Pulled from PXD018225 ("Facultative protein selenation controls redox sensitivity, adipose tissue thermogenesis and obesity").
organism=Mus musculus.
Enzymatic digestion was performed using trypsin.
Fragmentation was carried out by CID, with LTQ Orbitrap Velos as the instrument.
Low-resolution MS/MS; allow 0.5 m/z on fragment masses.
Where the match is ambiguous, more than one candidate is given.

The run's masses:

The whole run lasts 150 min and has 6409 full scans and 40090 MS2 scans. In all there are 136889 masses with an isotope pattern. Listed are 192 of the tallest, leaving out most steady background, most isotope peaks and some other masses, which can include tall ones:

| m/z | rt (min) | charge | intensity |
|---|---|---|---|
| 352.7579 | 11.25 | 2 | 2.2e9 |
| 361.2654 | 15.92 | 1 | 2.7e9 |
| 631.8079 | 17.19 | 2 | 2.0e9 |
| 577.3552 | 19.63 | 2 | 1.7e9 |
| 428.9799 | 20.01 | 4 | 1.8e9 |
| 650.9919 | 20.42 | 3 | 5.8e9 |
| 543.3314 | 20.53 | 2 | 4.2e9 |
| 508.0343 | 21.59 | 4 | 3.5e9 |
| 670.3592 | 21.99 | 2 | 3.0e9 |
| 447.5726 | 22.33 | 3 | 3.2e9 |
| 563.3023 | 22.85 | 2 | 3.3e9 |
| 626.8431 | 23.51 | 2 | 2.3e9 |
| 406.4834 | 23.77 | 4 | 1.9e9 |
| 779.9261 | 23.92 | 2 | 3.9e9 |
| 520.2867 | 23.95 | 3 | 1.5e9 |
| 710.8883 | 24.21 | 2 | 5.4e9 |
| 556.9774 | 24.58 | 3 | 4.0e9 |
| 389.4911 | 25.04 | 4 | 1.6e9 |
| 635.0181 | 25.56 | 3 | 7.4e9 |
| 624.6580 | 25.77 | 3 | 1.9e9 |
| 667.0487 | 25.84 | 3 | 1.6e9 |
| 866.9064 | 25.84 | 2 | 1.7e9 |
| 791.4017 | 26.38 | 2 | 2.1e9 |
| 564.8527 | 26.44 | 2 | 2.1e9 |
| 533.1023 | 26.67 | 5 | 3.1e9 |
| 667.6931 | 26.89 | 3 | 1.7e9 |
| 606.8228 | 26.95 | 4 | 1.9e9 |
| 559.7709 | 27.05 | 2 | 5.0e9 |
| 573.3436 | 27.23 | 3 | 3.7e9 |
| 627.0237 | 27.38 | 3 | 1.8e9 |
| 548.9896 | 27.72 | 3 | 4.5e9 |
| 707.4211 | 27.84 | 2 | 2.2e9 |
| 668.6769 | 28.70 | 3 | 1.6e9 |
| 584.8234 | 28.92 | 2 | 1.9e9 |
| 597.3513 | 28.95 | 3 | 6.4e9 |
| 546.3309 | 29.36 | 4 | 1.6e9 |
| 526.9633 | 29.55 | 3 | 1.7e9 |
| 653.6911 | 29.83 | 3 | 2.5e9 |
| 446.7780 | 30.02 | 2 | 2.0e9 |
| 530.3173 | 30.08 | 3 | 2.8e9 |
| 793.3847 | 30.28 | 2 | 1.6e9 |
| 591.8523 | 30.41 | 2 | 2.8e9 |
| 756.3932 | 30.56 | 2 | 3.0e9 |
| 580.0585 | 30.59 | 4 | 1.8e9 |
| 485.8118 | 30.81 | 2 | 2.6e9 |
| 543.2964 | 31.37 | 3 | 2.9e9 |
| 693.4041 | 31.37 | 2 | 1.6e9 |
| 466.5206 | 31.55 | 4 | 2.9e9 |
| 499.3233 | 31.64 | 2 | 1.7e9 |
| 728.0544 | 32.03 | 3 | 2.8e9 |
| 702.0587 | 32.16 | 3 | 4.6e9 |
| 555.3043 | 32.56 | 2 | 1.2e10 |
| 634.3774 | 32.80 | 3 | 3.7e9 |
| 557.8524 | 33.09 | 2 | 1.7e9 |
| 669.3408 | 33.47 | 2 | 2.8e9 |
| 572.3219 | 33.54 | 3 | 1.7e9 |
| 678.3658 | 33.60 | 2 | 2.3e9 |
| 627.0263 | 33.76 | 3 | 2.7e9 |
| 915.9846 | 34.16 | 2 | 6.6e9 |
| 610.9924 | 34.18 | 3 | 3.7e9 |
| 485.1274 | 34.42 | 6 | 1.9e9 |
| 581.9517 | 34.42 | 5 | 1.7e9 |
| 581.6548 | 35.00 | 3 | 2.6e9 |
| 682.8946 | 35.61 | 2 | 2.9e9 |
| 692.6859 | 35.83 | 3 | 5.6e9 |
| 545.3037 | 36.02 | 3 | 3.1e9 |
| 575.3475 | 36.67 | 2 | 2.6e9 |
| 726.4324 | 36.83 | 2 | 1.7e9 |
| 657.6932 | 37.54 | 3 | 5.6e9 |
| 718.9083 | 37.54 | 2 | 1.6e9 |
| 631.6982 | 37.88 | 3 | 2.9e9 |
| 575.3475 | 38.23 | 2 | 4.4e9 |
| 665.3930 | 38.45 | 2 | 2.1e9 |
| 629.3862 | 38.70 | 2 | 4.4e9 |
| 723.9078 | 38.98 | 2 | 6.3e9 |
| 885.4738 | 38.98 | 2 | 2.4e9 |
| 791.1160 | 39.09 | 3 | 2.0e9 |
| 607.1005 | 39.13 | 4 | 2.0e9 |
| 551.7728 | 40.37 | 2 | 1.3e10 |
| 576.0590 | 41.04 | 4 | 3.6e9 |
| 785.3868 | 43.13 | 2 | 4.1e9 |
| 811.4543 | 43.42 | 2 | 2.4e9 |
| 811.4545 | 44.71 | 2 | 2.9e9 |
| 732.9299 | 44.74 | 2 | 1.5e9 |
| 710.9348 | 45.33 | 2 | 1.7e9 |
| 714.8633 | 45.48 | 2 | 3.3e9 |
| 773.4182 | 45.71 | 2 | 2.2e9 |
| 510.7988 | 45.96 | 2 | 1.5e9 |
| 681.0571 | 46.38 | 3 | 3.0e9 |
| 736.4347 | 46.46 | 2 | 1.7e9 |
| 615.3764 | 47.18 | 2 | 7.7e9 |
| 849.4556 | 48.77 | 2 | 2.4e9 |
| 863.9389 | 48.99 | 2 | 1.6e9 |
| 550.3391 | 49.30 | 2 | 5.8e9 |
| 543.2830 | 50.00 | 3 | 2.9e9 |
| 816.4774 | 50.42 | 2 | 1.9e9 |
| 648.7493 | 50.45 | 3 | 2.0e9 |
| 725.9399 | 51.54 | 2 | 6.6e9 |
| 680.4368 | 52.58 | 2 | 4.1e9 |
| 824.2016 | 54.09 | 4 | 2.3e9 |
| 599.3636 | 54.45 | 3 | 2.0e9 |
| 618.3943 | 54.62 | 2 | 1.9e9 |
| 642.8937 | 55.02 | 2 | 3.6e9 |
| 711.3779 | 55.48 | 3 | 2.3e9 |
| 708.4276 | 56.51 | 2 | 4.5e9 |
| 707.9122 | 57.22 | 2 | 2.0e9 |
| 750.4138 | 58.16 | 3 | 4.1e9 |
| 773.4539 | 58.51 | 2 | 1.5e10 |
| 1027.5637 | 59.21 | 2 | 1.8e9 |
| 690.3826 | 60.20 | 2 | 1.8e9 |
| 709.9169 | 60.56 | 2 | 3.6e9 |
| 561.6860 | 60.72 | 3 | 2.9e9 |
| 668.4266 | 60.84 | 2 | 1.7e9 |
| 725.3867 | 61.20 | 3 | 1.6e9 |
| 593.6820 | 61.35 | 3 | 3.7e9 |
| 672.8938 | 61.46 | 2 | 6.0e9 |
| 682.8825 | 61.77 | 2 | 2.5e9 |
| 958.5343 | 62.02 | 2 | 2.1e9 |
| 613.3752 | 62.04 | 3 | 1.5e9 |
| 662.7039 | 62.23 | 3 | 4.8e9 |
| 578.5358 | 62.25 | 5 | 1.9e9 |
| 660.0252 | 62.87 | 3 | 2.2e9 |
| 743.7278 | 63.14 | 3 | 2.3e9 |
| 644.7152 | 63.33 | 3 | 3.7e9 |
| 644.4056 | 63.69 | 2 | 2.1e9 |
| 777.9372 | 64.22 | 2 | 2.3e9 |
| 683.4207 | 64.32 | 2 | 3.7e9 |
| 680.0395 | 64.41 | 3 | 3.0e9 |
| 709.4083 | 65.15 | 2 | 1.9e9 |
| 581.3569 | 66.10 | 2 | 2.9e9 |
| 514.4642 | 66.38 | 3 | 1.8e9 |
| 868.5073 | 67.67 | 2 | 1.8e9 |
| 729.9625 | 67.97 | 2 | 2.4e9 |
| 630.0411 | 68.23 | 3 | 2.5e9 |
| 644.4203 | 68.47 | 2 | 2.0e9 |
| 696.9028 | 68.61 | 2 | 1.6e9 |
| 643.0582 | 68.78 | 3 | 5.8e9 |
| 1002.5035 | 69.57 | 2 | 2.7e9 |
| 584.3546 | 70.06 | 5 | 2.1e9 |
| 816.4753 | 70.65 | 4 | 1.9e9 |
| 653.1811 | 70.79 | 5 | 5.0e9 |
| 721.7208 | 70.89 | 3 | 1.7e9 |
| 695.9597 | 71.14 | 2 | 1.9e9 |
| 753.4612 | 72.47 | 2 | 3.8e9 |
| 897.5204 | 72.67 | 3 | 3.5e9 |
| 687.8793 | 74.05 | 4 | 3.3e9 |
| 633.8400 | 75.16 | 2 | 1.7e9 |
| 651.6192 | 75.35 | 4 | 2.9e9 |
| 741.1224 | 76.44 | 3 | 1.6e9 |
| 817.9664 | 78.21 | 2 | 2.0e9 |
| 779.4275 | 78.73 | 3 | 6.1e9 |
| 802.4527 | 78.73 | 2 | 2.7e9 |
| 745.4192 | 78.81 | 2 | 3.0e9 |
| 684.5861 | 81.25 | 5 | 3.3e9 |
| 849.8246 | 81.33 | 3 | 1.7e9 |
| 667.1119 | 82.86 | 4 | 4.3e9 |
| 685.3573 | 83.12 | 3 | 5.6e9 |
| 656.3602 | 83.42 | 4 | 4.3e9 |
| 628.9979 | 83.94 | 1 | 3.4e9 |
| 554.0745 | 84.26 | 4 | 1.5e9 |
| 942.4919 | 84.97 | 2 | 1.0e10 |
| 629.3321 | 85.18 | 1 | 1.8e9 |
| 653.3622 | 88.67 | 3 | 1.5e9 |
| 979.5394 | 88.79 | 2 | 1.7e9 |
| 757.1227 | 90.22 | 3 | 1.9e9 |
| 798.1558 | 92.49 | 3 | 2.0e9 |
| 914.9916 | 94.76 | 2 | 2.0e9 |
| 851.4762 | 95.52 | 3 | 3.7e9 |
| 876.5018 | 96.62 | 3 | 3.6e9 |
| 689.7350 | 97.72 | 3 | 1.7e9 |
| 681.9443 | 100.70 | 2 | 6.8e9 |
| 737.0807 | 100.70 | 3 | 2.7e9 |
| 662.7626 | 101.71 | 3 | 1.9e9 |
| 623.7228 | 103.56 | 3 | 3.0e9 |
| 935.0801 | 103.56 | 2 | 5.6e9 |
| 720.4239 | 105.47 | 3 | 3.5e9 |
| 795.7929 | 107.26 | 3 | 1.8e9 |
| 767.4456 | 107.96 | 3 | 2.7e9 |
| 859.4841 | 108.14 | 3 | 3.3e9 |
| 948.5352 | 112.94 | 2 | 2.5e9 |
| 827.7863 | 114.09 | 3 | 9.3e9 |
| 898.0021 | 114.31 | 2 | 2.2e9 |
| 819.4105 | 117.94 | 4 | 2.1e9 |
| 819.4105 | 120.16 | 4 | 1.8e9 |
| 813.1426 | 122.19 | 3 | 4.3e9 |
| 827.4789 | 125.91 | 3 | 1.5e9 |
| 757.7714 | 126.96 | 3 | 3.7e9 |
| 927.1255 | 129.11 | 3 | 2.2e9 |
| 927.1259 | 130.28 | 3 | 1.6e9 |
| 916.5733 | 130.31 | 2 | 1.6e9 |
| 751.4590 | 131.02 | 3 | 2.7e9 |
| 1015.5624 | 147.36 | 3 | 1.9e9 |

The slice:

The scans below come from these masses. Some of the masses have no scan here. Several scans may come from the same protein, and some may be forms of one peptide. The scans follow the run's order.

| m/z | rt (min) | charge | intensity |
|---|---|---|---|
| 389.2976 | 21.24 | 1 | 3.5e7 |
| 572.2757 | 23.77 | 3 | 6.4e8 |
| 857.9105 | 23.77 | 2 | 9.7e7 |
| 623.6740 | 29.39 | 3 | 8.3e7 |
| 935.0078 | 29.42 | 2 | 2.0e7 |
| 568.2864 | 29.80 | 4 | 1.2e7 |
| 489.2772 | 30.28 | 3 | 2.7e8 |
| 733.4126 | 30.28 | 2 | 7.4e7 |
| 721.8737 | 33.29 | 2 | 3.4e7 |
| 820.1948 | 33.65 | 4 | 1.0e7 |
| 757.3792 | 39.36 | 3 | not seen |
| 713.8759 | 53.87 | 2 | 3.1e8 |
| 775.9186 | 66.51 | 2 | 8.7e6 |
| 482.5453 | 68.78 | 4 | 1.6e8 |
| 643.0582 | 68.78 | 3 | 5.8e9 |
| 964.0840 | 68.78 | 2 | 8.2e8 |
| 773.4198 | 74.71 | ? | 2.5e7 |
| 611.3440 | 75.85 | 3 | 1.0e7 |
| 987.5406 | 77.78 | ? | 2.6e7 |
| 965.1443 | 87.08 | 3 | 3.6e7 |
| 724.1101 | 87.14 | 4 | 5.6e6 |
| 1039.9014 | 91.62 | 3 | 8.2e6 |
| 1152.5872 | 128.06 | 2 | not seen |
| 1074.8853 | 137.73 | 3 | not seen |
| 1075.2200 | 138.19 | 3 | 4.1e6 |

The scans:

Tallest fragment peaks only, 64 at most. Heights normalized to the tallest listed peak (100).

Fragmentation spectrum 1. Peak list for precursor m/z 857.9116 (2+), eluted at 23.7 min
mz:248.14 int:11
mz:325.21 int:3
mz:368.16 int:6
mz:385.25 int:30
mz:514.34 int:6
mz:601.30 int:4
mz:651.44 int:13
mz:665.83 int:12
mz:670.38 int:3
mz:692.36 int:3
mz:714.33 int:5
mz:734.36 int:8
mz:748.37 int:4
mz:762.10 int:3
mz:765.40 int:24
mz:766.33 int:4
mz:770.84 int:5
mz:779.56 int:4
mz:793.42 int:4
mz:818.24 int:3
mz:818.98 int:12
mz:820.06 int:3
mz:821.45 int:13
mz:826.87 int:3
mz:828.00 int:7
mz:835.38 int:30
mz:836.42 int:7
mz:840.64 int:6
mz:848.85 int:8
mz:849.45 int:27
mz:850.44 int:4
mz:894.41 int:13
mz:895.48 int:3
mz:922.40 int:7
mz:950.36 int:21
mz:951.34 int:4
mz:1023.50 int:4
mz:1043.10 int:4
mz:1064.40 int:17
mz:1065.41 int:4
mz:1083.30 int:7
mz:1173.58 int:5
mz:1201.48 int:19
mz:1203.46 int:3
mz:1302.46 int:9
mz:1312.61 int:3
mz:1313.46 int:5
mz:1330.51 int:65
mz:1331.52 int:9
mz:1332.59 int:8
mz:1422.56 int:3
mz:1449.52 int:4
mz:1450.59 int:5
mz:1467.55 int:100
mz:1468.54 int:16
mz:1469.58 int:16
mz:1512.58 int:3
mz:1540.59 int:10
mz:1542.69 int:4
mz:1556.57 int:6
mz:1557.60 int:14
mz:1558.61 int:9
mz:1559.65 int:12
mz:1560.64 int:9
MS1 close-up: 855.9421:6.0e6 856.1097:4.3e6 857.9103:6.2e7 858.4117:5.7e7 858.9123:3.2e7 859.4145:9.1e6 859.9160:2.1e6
Peptide: [+229.1629]-C[+125.0477]FSEENHEPLR
Estimated probability: 99%
Source protein: Vacuolar protein sorting-associated protein 35 (Vps35, Q9EQH3)
Assignments: y3-NH3 = 368.16, y3 = 385.25, y4 = 514.34, y5 = 651.44, b8²⁺ = 665.83, b3 = 692.36, b9²⁺ = 714.33, y6-NH3 = 748.37, y6 = 765.40, y6 iso1 = 766.33, b10²⁺ = 770.84, a4 = 793.42, b4 = 821.45, precursor-H2O²⁺ = 848.85, y7 = 894.41, y7 iso1 = 895.48, a5 = 922.40, b5 = 950.36, b5 iso1 = 951.34, y8 = 1023.50, b6 = 1064.40, b6 iso1 = 1065.41, a7 = 1173.58, b7 = 1201.48, a8 = 1302.46, b8-H2O = 1312.61, b8-NH3 = 1313.46, b8 = 1330.51, b8 iso1 = 1331.52, a10 = 1512.58, b10 = 1540.59

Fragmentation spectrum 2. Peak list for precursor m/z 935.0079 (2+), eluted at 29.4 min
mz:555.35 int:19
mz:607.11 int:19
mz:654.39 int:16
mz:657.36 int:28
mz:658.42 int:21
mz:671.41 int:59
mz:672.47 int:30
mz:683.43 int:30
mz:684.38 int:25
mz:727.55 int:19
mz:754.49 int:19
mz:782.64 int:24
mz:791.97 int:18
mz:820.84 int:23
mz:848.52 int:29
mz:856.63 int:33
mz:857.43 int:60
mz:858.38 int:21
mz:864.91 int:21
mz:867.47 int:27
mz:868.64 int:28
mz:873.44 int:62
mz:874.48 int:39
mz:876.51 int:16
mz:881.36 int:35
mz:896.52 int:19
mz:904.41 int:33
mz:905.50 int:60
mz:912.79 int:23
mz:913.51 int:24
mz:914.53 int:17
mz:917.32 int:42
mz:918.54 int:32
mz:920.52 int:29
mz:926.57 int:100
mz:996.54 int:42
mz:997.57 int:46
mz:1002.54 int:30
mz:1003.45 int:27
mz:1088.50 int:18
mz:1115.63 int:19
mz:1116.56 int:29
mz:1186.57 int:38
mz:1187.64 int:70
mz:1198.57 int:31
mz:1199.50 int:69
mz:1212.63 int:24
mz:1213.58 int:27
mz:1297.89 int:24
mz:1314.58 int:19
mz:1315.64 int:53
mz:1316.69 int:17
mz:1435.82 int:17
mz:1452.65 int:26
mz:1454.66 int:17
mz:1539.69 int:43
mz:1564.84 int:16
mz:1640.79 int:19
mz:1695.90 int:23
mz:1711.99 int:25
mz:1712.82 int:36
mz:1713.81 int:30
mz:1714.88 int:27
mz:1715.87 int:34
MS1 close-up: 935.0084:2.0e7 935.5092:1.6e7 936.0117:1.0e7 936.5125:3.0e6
Peptide: [+229.1629]-TSHQALESELQQLR
Estimated probability: 99%
Source protein: Pre-B-cell leukemia transcription factor-interacting protein 1 (Pbxip1, Q3TVI8)
Assignments: b3 = 555.35, y5 = 657.36, b4 = 683.43, b11²⁺ = 727.55, b5 = 754.49, b6 = 867.47, y7 = 873.44, y7 iso1 = 874.48, b7 = 996.54, y8 = 1002.54, y9 = 1115.63, y10 = 1186.57, b9 = 1212.63, y11 = 1314.58, b11-H2O = 1435.82, b12-NH3 = 1564.84

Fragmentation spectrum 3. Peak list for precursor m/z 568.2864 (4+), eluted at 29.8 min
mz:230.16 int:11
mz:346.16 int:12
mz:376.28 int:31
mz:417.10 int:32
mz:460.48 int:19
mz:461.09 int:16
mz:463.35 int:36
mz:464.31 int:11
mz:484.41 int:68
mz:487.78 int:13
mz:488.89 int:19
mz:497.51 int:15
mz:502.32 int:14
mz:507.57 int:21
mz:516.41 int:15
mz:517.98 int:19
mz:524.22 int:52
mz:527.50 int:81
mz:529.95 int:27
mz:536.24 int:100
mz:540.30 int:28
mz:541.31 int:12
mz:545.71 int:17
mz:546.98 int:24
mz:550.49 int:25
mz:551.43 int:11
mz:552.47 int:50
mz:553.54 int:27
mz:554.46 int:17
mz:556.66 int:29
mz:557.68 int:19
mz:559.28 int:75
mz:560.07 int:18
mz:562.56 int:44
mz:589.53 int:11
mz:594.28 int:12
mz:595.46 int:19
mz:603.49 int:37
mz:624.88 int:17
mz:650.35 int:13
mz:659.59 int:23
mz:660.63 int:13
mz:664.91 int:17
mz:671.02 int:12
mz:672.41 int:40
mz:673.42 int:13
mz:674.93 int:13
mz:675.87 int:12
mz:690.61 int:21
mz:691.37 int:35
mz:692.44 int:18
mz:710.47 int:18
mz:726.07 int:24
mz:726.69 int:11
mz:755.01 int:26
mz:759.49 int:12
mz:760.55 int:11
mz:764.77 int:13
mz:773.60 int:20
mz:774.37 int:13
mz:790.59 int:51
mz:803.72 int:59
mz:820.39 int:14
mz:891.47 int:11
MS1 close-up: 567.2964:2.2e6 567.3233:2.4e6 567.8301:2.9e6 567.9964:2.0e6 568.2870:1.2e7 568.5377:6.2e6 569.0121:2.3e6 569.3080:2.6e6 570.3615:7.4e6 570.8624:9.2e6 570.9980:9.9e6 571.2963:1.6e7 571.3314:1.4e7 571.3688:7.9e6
Peptide: [+229.1629]-HSVGELQHMMAEC[+125.0477]SK[+229.1629]
Estimated probability: 99%
Source protein: Carnitine O-palmitoyltransferase 2, mitochondrial (Cpt2, P52825)
Assignments: y1 = 376.28, b9³⁺ = 417.10, y2 = 463.35, y2 iso1 = 464.31, b11³⁺ = 484.41, b12³⁺ = 527.50, b8²⁺ = 559.28, b13³⁺ = 603.49, b9²⁺ = 624.88, b10²⁺ = 690.61, y3 = 691.37, y3 iso1 = 692.44, b11²⁺ = 726.07, b12²⁺ = 790.59, y4 = 820.39, y5 = 891.47

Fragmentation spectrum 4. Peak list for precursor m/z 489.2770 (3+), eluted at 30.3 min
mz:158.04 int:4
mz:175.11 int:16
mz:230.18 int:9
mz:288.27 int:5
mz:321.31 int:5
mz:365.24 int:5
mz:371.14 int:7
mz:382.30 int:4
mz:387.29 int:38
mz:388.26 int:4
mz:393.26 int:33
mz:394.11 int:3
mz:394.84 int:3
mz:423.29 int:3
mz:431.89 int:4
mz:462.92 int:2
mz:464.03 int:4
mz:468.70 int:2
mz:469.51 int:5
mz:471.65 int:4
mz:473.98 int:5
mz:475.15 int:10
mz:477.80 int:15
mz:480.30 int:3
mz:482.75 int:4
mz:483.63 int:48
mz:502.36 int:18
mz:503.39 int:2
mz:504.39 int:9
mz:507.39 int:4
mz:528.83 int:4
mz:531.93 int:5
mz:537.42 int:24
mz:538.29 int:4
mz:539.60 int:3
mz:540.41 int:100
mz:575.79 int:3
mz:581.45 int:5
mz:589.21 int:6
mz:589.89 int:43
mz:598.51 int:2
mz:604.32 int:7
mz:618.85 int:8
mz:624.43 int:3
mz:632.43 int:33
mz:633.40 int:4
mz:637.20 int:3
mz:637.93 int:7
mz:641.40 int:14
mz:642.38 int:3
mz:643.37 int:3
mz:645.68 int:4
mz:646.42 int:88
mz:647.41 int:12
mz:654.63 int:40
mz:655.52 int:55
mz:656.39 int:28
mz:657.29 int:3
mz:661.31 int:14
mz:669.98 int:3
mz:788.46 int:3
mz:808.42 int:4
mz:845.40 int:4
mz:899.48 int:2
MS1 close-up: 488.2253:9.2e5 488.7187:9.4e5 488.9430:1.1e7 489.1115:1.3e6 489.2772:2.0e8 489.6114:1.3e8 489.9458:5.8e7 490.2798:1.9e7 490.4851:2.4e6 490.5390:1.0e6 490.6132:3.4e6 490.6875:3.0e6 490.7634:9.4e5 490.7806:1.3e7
Peptide: [+229.1629]-YPNGFRDVLR
Estimated probability: 99%
Source protein: Mitochondrial carnitine/acylcarnitine carrier protein (Slc25a20, Q9Z2Z6)
Assignments: y1 = 175.11, y2 = 288.27, a1 = 365.24, y3 = 387.29, y3 iso1 = 388.26, b1 = 393.26, b1 iso1 = 394.11, y7²⁺ = 431.89, b6²⁺ = 482.75, precursor-H2O³⁺ = 483.63, y4 = 502.36, y4 iso1 = 503.39, y9²⁺ = 537.42, b7²⁺ = 540.41, b8²⁺ = 589.89, b3 = 604.32, y5-NH3 = 641.40, y5-NH3 iso1 = 642.38, b9²⁺ = 646.42, b4 = 661.31, b5 = 808.42

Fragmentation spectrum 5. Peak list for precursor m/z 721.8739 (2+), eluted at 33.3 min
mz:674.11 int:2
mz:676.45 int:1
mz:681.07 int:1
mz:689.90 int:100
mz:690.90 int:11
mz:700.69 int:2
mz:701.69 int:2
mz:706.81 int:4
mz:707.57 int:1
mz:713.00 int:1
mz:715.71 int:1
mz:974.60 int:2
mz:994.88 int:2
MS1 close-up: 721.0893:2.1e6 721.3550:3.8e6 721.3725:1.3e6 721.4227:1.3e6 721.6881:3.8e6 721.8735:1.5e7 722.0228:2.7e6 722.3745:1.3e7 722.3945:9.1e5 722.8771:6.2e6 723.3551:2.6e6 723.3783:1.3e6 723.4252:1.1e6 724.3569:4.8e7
Peptide: [+229.1629]-EMATQLAFM[+15.9949]R
Estimated probability: 50%
Also possible: [+229.1629]-EM[+15.9949]ATQLAFMR (prob. 10%); other (prob. 40%)
These differ only in where the modification sits.
Source protein: Collagen alpha-2(I) chain (Col1a2, Q01149), if the peptide is right
Assignments (top candidate): none

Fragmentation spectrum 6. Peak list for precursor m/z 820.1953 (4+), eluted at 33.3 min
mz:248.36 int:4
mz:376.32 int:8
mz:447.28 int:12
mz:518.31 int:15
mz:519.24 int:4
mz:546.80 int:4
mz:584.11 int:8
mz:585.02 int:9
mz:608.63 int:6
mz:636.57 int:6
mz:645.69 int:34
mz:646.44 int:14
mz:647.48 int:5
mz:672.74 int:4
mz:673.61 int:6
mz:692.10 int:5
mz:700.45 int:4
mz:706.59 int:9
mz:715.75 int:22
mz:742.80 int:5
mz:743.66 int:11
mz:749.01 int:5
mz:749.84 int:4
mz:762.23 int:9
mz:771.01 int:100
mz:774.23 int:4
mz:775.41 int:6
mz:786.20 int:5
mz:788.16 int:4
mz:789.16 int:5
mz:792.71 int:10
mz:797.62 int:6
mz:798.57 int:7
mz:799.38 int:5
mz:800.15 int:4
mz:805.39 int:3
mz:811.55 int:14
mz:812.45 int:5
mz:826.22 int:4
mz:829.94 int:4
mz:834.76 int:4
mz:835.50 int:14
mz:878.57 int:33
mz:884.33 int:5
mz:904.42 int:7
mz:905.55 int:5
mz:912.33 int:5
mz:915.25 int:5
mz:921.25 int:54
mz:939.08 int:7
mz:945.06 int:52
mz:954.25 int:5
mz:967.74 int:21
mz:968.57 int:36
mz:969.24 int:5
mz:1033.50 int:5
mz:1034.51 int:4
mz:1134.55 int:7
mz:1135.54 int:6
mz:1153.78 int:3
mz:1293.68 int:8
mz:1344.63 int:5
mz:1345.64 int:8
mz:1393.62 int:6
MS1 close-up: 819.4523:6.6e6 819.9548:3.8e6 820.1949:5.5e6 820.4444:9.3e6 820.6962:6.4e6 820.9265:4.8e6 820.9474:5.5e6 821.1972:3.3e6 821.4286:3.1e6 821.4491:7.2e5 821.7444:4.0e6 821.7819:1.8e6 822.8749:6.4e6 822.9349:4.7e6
Peptide: [+229.1629]-VTRPQELDLTTHQGQPITEEEQAAK[+229.1629]
Estimated probability: 99%
Source protein: Ras association (RalGDS/AF-6) and pleckstrin homology domains 1 (Raph1, F2Z3U3)
Assignments: y1 = 376.32, y2 = 447.28, y3 = 518.31, y3 iso1 = 519.24, b8²⁺ = 585.02, b15³⁺ = 645.69, b17³⁺ = 715.75, y5 = 775.41, b5 = 811.55, b5 iso1 = 812.45, b20³⁺ = 835.50, b21³⁺ = 878.57, y6 = 904.42, y6 iso1 = 905.55, b22³⁺ = 921.25, b15²⁺ = 967.74, b24³⁺ = 968.57, y7 = 1033.50, y7 iso1 = 1034.51, y8 = 1134.55, y8 iso1 = 1135.54, y10 = 1344.63

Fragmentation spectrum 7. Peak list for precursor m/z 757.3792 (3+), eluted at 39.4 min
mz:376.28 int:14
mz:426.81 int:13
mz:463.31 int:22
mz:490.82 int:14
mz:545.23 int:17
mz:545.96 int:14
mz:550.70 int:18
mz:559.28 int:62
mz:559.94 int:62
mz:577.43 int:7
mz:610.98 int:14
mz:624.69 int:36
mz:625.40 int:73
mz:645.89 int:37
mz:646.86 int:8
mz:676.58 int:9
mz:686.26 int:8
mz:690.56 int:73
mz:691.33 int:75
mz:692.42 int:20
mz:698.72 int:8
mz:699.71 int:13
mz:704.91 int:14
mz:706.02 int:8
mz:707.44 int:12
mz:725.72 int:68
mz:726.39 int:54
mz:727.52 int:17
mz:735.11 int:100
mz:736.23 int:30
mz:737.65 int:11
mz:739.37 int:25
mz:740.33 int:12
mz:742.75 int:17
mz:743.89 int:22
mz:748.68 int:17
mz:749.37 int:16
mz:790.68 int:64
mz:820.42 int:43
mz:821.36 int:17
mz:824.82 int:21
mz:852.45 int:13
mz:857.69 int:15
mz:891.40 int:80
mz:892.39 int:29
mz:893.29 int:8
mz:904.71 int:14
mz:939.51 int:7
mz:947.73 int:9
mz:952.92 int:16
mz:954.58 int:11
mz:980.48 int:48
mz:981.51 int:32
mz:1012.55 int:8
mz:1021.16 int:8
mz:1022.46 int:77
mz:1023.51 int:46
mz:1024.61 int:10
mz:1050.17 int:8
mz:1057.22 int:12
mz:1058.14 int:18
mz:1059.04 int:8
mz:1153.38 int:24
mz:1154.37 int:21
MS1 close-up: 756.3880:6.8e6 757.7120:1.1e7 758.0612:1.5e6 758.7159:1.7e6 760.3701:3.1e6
Same neutral mass as scan 3, in a different charge state, but 10 min later. Recurring here: scan 3's b10²⁺, b11²⁺, b12²⁺, y1, y2, y3, y4 and y5.
Peptide: [+229.1629]-HSVGELQHMMAEC[+125.0477]SK[+229.1629]
Estimated probability: 99%
Source protein: Carnitine O-palmitoyltransferase 2, mitochondrial (Cpt2, P52825)
Assignments: y1 = 376.28, b6²⁺ = 426.81, y2 = 463.31, b7²⁺ = 490.82, b8²⁺ = 559.28, y7²⁺ = 577.43, b9²⁺ = 624.69, y8²⁺ = 645.89, b10²⁺ = 690.56, y3 = 691.33, y3 iso1 = 692.42, b11²⁺ = 725.72, b5 = 739.37, b5 iso1 = 740.33, b12²⁺ = 790.68, y4 = 820.42, y4 iso1 = 821.36, b6 = 852.45, y5 = 891.40, y5 iso1 = 892.39, b13²⁺ = 904.71, y14²⁺ = 952.92, b7 = 980.48, b7 iso1 = 981.51, y6 = 1022.46, y6 iso1 = 1023.51, y7 = 1153.38, y7 iso1 = 1154.37

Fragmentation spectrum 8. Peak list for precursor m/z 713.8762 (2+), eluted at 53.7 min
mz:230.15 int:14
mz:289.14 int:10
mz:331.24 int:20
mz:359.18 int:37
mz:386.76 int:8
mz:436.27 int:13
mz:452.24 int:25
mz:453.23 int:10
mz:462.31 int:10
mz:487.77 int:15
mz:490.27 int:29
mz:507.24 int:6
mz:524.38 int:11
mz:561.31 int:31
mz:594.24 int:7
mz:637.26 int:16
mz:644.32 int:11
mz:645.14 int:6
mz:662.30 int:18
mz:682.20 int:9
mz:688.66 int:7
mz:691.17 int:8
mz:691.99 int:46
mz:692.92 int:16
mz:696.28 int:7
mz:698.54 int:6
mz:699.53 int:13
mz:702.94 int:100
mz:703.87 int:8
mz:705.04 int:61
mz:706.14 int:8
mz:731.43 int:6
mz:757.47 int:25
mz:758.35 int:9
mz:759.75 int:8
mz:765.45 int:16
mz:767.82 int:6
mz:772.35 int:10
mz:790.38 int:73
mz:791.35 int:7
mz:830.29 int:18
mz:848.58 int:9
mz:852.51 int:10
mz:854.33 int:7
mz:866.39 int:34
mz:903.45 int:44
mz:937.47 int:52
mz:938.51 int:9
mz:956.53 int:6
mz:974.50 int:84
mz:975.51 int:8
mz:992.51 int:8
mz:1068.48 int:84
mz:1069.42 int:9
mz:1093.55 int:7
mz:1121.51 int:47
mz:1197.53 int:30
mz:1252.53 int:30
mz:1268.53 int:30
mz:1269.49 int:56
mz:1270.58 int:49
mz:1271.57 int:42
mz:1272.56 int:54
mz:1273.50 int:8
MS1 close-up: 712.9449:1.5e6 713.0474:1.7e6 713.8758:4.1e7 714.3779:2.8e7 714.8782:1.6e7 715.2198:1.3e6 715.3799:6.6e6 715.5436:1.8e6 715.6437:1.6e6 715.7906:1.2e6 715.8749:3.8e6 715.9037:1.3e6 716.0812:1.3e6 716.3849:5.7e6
Peptide: [+229.1629]-EMATQLAFMR
Estimated probability: 99%
Source protein: Collagen alpha-2(I) chain (Col1a2, Q01149)
Assignments: y2-NH3 = 289.14, a1 = 331.24, b1 = 359.18, y3-NH3 = 436.27, y3 = 453.23, a2 = 462.31, b2 = 490.27, y4-NH3 = 507.24, y4 = 524.38, b3 = 561.31, y5 = 637.26, b4-H2O = 644.32, b4-H2O iso1 = 645.14, b4 = 662.30, precursor-H2O²⁺ = 705.04, y6 = 765.45, b5-H2O = 772.35, b5 = 790.38, b5 iso1 = 791.35, y7 = 866.39, b6 = 903.45, y8 = 937.47, y8 iso1 = 938.51, b7-H2O = 956.53, b7 = 974.50, b7 iso1 = 975.51, y9 = 1068.48, y9 iso1 = 1069.42, a8 = 1093.55, b8 = 1121.51, b9 = 1252.53

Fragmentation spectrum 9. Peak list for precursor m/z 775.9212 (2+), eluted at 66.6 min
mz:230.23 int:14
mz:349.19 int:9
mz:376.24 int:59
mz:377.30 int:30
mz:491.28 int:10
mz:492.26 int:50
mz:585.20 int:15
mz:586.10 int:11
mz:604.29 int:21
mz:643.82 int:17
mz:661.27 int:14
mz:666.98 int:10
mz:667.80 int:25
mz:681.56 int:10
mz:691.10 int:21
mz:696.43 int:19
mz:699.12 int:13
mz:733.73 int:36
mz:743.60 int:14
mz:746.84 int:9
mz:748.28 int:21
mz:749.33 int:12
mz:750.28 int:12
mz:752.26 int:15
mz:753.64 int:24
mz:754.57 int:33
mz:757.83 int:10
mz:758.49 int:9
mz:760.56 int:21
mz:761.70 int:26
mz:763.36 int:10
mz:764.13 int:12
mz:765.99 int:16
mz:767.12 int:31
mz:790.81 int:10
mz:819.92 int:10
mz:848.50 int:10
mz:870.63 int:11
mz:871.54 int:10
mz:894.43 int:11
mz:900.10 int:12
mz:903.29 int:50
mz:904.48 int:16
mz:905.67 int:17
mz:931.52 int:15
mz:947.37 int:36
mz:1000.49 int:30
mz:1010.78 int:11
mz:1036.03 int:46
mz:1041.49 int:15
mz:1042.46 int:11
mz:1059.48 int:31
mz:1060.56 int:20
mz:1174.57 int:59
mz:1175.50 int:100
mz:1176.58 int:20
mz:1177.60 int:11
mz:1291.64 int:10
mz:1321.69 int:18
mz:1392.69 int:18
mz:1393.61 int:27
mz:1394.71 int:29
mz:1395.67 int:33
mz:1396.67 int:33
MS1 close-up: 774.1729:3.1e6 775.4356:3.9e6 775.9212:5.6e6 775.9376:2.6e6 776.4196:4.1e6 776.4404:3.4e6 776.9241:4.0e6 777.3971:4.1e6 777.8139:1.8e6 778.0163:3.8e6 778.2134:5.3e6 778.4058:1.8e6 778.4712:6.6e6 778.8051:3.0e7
Peptide: [+229.1629]-FDQC[+125.0477]VLDK[+229.1629]
Estimated probability: 99%
Source protein: NADH dehydrogenase [ubiquinone] 1 alpha subcomplex subunit 8 (Ndufa8, Q9DCJ5)
Assignments: a1 = 349.19, y1 = 376.24, y2 = 491.28, b2 = 492.26, y3 = 604.29, precursor-H2O²⁺ = 767.12, y5 = 931.52, b5 = 947.37, y6-H2O = 1041.49, y6 = 1059.48, y7 = 1174.57, b7 = 1175.50, b7 iso1 = 1176.58

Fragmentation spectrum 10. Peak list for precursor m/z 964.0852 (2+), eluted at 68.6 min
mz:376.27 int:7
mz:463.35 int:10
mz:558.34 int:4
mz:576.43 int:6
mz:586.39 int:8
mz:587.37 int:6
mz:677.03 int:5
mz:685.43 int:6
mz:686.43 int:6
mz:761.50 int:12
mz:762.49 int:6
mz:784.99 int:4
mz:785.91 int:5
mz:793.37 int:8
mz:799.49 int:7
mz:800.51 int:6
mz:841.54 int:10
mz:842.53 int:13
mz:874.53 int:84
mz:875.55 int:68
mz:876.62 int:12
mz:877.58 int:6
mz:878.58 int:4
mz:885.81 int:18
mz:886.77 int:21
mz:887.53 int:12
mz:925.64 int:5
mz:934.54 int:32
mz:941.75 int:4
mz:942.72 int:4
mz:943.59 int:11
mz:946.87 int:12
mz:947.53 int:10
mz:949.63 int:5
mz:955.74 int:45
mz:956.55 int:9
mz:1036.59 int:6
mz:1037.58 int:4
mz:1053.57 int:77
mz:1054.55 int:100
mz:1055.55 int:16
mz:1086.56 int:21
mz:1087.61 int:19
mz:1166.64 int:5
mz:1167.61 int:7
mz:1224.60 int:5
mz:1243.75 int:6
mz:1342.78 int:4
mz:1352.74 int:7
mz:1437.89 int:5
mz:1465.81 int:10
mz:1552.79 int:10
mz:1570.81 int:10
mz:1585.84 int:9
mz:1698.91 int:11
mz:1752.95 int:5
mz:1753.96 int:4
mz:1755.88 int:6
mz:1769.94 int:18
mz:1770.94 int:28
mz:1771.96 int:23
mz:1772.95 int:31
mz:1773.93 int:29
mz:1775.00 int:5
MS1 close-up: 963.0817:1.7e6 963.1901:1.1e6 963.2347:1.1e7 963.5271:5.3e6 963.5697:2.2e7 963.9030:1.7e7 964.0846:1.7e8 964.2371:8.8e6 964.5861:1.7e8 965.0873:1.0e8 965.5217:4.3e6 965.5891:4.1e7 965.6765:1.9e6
Peptide: [+229.1629]-LGWVRPDLGQLSK[+229.1629]
Estimated probability: 99%
Source protein: NADH dehydrogenase [ubiquinone] 1 alpha subcomplex subunit 8 (Ndufa8, Q9DCJ5)
Assignments: y1 = 376.27, y2 = 463.35, y3 = 576.43, b3 = 586.39, b4 = 685.43, y5 = 761.50, y5 iso1 = 762.49, b5 = 841.54, y6 = 874.53, b7-NH3 = 1036.59, b7-NH3 iso1 = 1037.58, b7 = 1053.57, y8 = 1086.56, b8 = 1166.64, y9-H2O = 1224.60

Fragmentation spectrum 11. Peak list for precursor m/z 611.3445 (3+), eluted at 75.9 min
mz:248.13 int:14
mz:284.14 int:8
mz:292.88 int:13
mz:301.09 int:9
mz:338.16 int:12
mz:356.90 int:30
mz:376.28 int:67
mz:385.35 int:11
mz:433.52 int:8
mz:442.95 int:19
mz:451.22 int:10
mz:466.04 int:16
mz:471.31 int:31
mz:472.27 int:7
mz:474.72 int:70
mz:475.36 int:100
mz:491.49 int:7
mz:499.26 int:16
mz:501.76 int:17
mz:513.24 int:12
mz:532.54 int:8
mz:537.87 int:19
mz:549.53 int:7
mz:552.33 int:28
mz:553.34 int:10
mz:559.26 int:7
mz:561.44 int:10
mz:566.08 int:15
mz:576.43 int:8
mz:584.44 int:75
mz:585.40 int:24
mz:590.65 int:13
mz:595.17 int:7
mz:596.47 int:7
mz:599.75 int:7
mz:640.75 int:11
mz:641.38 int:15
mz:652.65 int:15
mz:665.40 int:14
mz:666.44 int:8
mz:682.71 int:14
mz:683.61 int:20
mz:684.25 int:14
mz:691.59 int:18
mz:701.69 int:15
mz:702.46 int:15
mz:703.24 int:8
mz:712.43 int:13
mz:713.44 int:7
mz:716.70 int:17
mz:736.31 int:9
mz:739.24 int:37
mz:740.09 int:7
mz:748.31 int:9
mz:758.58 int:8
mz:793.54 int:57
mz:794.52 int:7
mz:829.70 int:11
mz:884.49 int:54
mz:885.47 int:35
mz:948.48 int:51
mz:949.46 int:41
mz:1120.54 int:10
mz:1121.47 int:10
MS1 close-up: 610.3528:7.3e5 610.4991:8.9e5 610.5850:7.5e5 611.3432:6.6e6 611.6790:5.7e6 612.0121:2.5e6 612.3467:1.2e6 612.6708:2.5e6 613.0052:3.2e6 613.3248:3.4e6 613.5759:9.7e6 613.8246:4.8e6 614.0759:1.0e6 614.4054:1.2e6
Peptide: [+229.1629]-LGALQGDPDALTLYR
Estimated probability: 99%
Source protein: Vacuolar protein sorting-associated protein 18 homolog (Vps18, Q8R307)
Assignments: y2 = 338.16, b7²⁺ = 442.95, y3 = 451.22, b3 = 471.31, b3 iso1 = 472.27, y8²⁺ = 474.72, b8²⁺ = 491.49, y9²⁺ = 532.54, y4 = 552.33, y4 iso1 = 553.34, b4 or b10²⁺ = 584.44, b11²⁺ = 640.75, y5 = 665.40, y5 iso1 = 666.44, b12²⁺ = 691.59, b5 = 712.43, b5 iso1 = 713.44, y6 or y14-H2O²⁺ = 736.31, b13-H2O²⁺ = 739.24, b14²⁺ = 829.70, b7 = 884.49, b7 iso1 = 885.47, y8 = 948.48, y10 = 1120.54

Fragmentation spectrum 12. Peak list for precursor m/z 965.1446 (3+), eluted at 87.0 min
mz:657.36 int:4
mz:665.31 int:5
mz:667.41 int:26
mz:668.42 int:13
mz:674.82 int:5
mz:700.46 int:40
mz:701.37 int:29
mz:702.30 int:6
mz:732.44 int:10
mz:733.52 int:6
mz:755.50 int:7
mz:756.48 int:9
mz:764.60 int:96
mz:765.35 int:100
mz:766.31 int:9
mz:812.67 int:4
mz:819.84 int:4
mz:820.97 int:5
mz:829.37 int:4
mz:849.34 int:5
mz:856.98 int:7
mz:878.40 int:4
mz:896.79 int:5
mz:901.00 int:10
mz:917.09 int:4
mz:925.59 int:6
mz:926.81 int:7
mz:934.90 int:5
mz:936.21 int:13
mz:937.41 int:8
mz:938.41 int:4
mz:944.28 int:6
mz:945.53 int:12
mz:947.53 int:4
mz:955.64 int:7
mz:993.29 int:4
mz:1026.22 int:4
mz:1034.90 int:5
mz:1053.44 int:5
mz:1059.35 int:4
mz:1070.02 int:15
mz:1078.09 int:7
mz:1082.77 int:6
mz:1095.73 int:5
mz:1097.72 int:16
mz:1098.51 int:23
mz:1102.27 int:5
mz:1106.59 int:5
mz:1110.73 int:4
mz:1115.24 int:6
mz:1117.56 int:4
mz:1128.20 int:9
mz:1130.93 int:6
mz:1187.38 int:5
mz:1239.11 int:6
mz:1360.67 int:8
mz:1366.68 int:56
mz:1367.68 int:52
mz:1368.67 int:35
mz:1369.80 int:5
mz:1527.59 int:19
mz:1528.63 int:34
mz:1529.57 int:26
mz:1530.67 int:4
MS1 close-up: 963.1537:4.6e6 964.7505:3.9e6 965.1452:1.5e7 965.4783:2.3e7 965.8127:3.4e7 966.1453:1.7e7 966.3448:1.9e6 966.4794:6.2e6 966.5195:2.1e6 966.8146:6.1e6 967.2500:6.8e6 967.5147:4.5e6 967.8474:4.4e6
Peptide: [+229.1629]-LQTQPPSLSGQPPM[+15.9949]YSGTLDC[+125.0477]FR
Estimated probability: 90%
Source protein: Mitochondrial carnitine/acylcarnitine carrier protein (Slc25a20, Q9Z2Z6)
Assignments: y4 = 665.31, y10²⁺ = 667.41, b4 = 700.46, b12²⁺ = 732.44, y12²⁺ = 764.60, y14²⁺ = 856.98, b15²⁺ or y7 = 936.21, y19²⁺ = 1097.72, b19²⁺ = 1115.24, b11 = 1366.68, b11 iso1 = 1367.68, y12 = 1527.59

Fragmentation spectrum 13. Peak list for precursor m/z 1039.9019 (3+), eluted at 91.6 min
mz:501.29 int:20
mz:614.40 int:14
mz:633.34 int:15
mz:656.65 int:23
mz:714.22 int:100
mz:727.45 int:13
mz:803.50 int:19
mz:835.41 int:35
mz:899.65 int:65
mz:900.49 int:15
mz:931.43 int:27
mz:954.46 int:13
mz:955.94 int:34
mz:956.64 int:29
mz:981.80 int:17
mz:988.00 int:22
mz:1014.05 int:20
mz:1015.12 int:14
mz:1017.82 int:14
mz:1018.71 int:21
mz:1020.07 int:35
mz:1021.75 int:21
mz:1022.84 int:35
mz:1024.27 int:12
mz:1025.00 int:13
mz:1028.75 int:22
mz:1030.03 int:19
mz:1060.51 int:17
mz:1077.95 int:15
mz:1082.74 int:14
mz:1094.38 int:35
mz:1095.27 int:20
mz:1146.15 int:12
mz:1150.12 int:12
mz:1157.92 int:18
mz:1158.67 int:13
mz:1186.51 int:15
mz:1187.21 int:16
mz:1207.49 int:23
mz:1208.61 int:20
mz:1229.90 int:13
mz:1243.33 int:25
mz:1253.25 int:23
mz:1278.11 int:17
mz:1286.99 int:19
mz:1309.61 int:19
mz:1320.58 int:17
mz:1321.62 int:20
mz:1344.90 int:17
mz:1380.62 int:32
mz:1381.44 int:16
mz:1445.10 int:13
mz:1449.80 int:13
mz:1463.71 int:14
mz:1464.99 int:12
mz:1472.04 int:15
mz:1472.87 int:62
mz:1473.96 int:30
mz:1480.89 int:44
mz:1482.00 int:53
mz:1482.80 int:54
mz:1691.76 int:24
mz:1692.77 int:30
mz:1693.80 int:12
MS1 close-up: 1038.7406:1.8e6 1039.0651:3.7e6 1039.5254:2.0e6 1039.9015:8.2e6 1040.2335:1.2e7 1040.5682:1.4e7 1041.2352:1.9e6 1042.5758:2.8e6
Peptide: [+229.1629]-EAALLNLK[+229.1629]DNQELFEQGLSFSHR
Estimated probability: 99%
Source protein: Large ribosomal subunit protein mL44 (Mrpl44, Q9CY73)
Assignments: b3 = 501.29, b4 = 614.40, y5 = 633.34, b8²⁺ = 656.65, b9²⁺ = 714.22, b5 = 727.45, y7 = 803.50, b11²⁺ or y19³⁺ = 835.41, b12²⁺ = 899.65, y8 = 931.43, b7 = 954.46, b13²⁺ = 955.94, b14²⁺ = 1030.03, y9 = 1060.51, y16²⁺ = 1082.74, b15²⁺ = 1094.38, b17²⁺ = 1186.51, y10 = 1207.49, y10 iso1 = 1208.61, b18²⁺ = 1243.33, b19²⁺ = 1286.99, y20²⁺ = 1309.61, y11 = 1320.58, y21²⁺ = 1344.90, y22²⁺ = 1380.62, y12 = 1449.80, y14 = 1691.76, y14 iso1 = 1692.77

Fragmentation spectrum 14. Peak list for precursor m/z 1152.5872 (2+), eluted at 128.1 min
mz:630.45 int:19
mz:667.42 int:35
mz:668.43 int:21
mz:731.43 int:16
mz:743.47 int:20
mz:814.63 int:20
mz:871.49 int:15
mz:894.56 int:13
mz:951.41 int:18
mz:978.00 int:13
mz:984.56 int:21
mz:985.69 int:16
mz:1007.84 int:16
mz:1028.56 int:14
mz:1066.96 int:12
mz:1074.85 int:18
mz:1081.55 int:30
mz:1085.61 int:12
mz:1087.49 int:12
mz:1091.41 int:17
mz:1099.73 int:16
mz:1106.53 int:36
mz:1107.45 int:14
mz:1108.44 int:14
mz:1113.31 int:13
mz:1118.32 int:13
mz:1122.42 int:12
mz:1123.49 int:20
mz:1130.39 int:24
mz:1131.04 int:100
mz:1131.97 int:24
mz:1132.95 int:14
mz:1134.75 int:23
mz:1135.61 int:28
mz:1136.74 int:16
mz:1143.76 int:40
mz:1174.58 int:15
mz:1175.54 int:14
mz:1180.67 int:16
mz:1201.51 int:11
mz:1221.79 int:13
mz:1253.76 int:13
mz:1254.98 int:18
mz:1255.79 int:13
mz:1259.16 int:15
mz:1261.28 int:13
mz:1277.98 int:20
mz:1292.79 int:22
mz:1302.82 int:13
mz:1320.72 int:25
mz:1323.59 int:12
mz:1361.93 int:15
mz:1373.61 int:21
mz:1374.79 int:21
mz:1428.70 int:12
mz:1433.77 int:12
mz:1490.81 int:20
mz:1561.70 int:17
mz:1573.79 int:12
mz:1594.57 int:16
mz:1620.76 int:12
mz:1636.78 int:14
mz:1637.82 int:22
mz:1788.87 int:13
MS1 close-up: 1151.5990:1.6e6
Peptide: [+229.1629]-DGNPGSDGPPGRDGQPGHK[+229.1629] selected as M+1
Estimated probability: 55%
Also possible: other (prob. 45%)
Source protein: Collagen alpha-2(I) chain (Col1a2, Q01149), if the peptide is right
Assignments: y4 = 667.42, y16²⁺ = 894.56, b10-NH3 or y8-NH3 = 1106.53, b10 = 1123.49, y9 = 1180.67, y11 = 1374.79, b13-H2O = 1433.77, b15 = 1636.78

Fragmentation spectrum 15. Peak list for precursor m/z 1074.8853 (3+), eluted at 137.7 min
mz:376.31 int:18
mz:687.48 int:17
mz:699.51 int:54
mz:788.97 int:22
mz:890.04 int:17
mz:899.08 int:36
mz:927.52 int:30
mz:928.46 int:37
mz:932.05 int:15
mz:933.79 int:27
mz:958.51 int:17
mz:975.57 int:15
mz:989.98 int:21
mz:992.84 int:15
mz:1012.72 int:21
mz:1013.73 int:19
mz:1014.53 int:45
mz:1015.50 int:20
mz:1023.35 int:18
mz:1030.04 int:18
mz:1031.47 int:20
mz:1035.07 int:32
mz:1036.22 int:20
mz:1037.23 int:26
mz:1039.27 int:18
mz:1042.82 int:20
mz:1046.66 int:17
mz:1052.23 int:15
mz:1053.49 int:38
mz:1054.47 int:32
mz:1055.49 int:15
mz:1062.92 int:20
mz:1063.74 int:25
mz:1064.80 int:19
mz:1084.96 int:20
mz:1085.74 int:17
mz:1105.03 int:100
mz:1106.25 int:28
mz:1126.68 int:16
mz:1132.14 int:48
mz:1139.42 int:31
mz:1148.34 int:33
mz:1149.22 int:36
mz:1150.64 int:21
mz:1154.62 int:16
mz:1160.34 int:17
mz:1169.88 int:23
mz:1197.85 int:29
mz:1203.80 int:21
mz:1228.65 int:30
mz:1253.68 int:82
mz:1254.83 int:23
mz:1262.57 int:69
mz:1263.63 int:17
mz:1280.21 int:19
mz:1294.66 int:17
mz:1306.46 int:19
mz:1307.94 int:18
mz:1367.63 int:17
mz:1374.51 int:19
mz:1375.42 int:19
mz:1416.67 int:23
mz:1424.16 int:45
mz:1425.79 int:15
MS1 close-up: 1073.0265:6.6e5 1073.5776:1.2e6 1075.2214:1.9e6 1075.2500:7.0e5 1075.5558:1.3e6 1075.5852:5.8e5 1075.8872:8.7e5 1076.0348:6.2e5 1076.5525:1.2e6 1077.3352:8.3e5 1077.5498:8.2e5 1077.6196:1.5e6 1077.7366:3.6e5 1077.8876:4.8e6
Peptide: [+229.1629]-HVVQEEEDVQTAMAC[+125.0477]LASC[+125.0477]PLLK[+229.1629]
Estimated probability: 90%
Source protein: Vacuolar protein sorting-associated protein 18 homolog (Vps18, Q8R307)
Assignments: y1 = 376.31, y4 = 699.51, b12-H2O²⁺ = 788.97, b14-H2O²⁺ = 890.04, b14²⁺ = 899.08, y5 = 927.52, y6 = 1014.53, y6 iso1 = 1015.50, b17²⁺ = 1105.03, b18²⁺ = 1148.34, b19-H2O²⁺ = 1253.68, b19²⁺ = 1262.57, b9 = 1294.66, b21²⁺ = 1367.63, b22²⁺ = 1424.16

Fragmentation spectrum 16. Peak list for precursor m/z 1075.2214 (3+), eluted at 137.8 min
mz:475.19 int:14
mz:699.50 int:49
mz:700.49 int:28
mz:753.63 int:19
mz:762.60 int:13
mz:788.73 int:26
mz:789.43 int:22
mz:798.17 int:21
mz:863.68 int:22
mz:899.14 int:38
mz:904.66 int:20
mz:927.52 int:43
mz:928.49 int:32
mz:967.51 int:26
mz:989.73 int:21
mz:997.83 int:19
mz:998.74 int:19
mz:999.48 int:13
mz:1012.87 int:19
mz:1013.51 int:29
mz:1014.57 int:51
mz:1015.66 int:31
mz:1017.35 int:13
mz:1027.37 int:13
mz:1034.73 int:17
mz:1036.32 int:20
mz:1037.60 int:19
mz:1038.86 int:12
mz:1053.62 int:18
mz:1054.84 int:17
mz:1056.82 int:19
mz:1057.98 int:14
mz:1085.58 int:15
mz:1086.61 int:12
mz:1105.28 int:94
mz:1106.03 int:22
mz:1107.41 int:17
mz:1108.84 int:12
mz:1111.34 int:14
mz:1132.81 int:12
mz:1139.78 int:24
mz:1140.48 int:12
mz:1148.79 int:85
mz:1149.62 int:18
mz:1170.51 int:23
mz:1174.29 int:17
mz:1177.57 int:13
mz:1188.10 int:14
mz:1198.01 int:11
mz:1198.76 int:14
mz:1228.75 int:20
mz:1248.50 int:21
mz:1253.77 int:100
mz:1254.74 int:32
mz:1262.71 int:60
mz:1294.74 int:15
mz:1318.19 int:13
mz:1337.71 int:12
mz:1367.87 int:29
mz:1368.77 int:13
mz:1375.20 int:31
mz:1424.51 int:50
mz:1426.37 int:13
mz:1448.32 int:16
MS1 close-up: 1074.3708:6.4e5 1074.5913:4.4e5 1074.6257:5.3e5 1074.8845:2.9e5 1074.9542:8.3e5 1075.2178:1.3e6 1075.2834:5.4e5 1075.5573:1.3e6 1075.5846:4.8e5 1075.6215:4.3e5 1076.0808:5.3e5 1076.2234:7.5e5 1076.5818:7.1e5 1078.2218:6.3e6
Peptide: [+229.1629]-HVVQEEEDVQTAMAC[+125.0477]LASC[+125.0477]PLLK[+229.1629] selected as M+1
Estimated probability: 99%
Source protein: Vacuolar protein sorting-associated protein 18 homolog (Vps18, Q8R307)
Assignments: y4 = 699.50, y4 iso1 = 700.49, b11²⁺ = 762.60, b12²⁺ = 798.17, b13²⁺ = 863.68, b14²⁺ = 899.14, y5 = 927.52, y5 iso1 = 928.49, b15²⁺ = 1012.87, y6 = 1014.57, y6 iso1 = 1015.66, y7 = 1085.58, y7 iso1 = 1086.61, b17²⁺ = 1105.28, b18²⁺ = 1148.79, b8-H2O = 1177.57, y8 = 1198.76, b19-H2O²⁺ = 1253.77, b19²⁺ = 1262.71, b9 = 1294.74, b21²⁺ = 1367.87, b22²⁺ = 1424.51

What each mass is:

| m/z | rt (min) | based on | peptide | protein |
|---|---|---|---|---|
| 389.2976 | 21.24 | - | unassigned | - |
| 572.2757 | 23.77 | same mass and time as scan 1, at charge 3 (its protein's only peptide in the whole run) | [+229.1629]-C[+125.0477]FSEENHEPLR | Vps35 (rests on one peptide) |
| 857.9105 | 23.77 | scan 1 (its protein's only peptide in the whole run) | [+229.1629]-C[+125.0477]FSEENHEPLR | Vps35 (rests on one peptide) |
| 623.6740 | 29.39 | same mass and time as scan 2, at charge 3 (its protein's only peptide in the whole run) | [+229.1629]-TSHQALESELQQLR | Pbxip1 (rests on one peptide) |
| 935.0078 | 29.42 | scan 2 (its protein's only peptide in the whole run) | [+229.1629]-TSHQALESELQQLR | Pbxip1 (rests on one peptide) |
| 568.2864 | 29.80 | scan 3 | [+229.1629]-HSVGELQHMMAEC[+125.0477]SK[+229.1629] | Cpt2 |
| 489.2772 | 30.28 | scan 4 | [+229.1629]-YPNGFRDVLR | Slc25a20 |
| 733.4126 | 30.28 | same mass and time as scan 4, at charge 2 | [+229.1629]-YPNGFRDVLR | Slc25a20 |
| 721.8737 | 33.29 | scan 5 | [+229.1629]-EMATQLAFM[+15.9949]R (uncertain) | Col1a2, if the peptide is right |
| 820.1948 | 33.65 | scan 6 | [+229.1629]-VTRPQELDLTTHQGQPITEEEQAAK[+229.1629] | Raph1 |
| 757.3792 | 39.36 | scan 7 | [+229.1629]-HSVGELQHMMAEC[+125.0477]SK[+229.1629] | Cpt2 |
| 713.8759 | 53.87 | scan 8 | [+229.1629]-EMATQLAFMR | Col1a2 |
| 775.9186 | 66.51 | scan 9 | [+229.1629]-FDQC[+125.0477]VLDK[+229.1629] | Ndufa8 |
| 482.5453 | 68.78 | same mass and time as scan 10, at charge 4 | [+229.1629]-LGWVRPDLGQLSK[+229.1629] | Ndufa8 |
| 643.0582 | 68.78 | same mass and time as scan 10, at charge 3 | [+229.1629]-LGWVRPDLGQLSK[+229.1629] | Ndufa8 |
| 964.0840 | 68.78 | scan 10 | [+229.1629]-LGWVRPDLGQLSK[+229.1629] | Ndufa8 |
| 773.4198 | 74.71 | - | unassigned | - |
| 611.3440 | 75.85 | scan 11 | [+229.1629]-LGALQGDPDALTLYR | Vps18 |
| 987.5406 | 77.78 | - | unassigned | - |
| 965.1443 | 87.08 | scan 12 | [+229.1629]-LQTQPPSLSGQPPM[+15.9949]YSGTLDC[+125.0477]FR | Slc25a20 |
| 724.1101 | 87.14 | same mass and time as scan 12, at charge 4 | [+229.1629]-LQTQPPSLSGQPPM[+15.9949]YSGTLDC[+125.0477]FR | Slc25a20 |
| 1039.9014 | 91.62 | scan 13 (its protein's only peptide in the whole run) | [+229.1629]-EAALLNLK[+229.1629]DNQELFEQGLSFSHR | Mrpl44 (rests on one peptide) |
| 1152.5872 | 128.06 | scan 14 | [+229.1629]-DGNPGSDGPPGRDGQPGHK[+229.1629] selected as M+1 (uncertain) | Col1a2, if the peptide is right |
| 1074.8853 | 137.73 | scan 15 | [+229.1629]-HVVQEEEDVQTAMAC[+125.0477]LASC[+125.0477]PLLK[+229.1629] | Vps18 |
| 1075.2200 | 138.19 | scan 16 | [+229.1629]-HVVQEEEDVQTAMAC[+125.0477]LASC[+125.0477]PLLK[+229.1629] selected as M+1 | Vps18 |

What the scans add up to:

- Scans 4 and 12: 2 peptides of Mitochondrial carnitine/acylcarnitine carrier protein (Slc25a20, Q9Z2Z6). These scans cover residues 38-60 and 245-254 of its 301 residues.
- Scans 9 and 10: 2 peptides of NADH dehydrogenase [ubiquinone] 1 alpha subcomplex subunit 8 (Ndufa8, Q9DCJ5). These scans cover residues 107-127 of its 172 residues.
- Scans 11, 15 and 16: 2 peptides of Vacuolar protein sorting-associated protein 18 homolog (Vps18, Q8R307). These scans cover residues 503-517 and 762-784 of its 973 residues.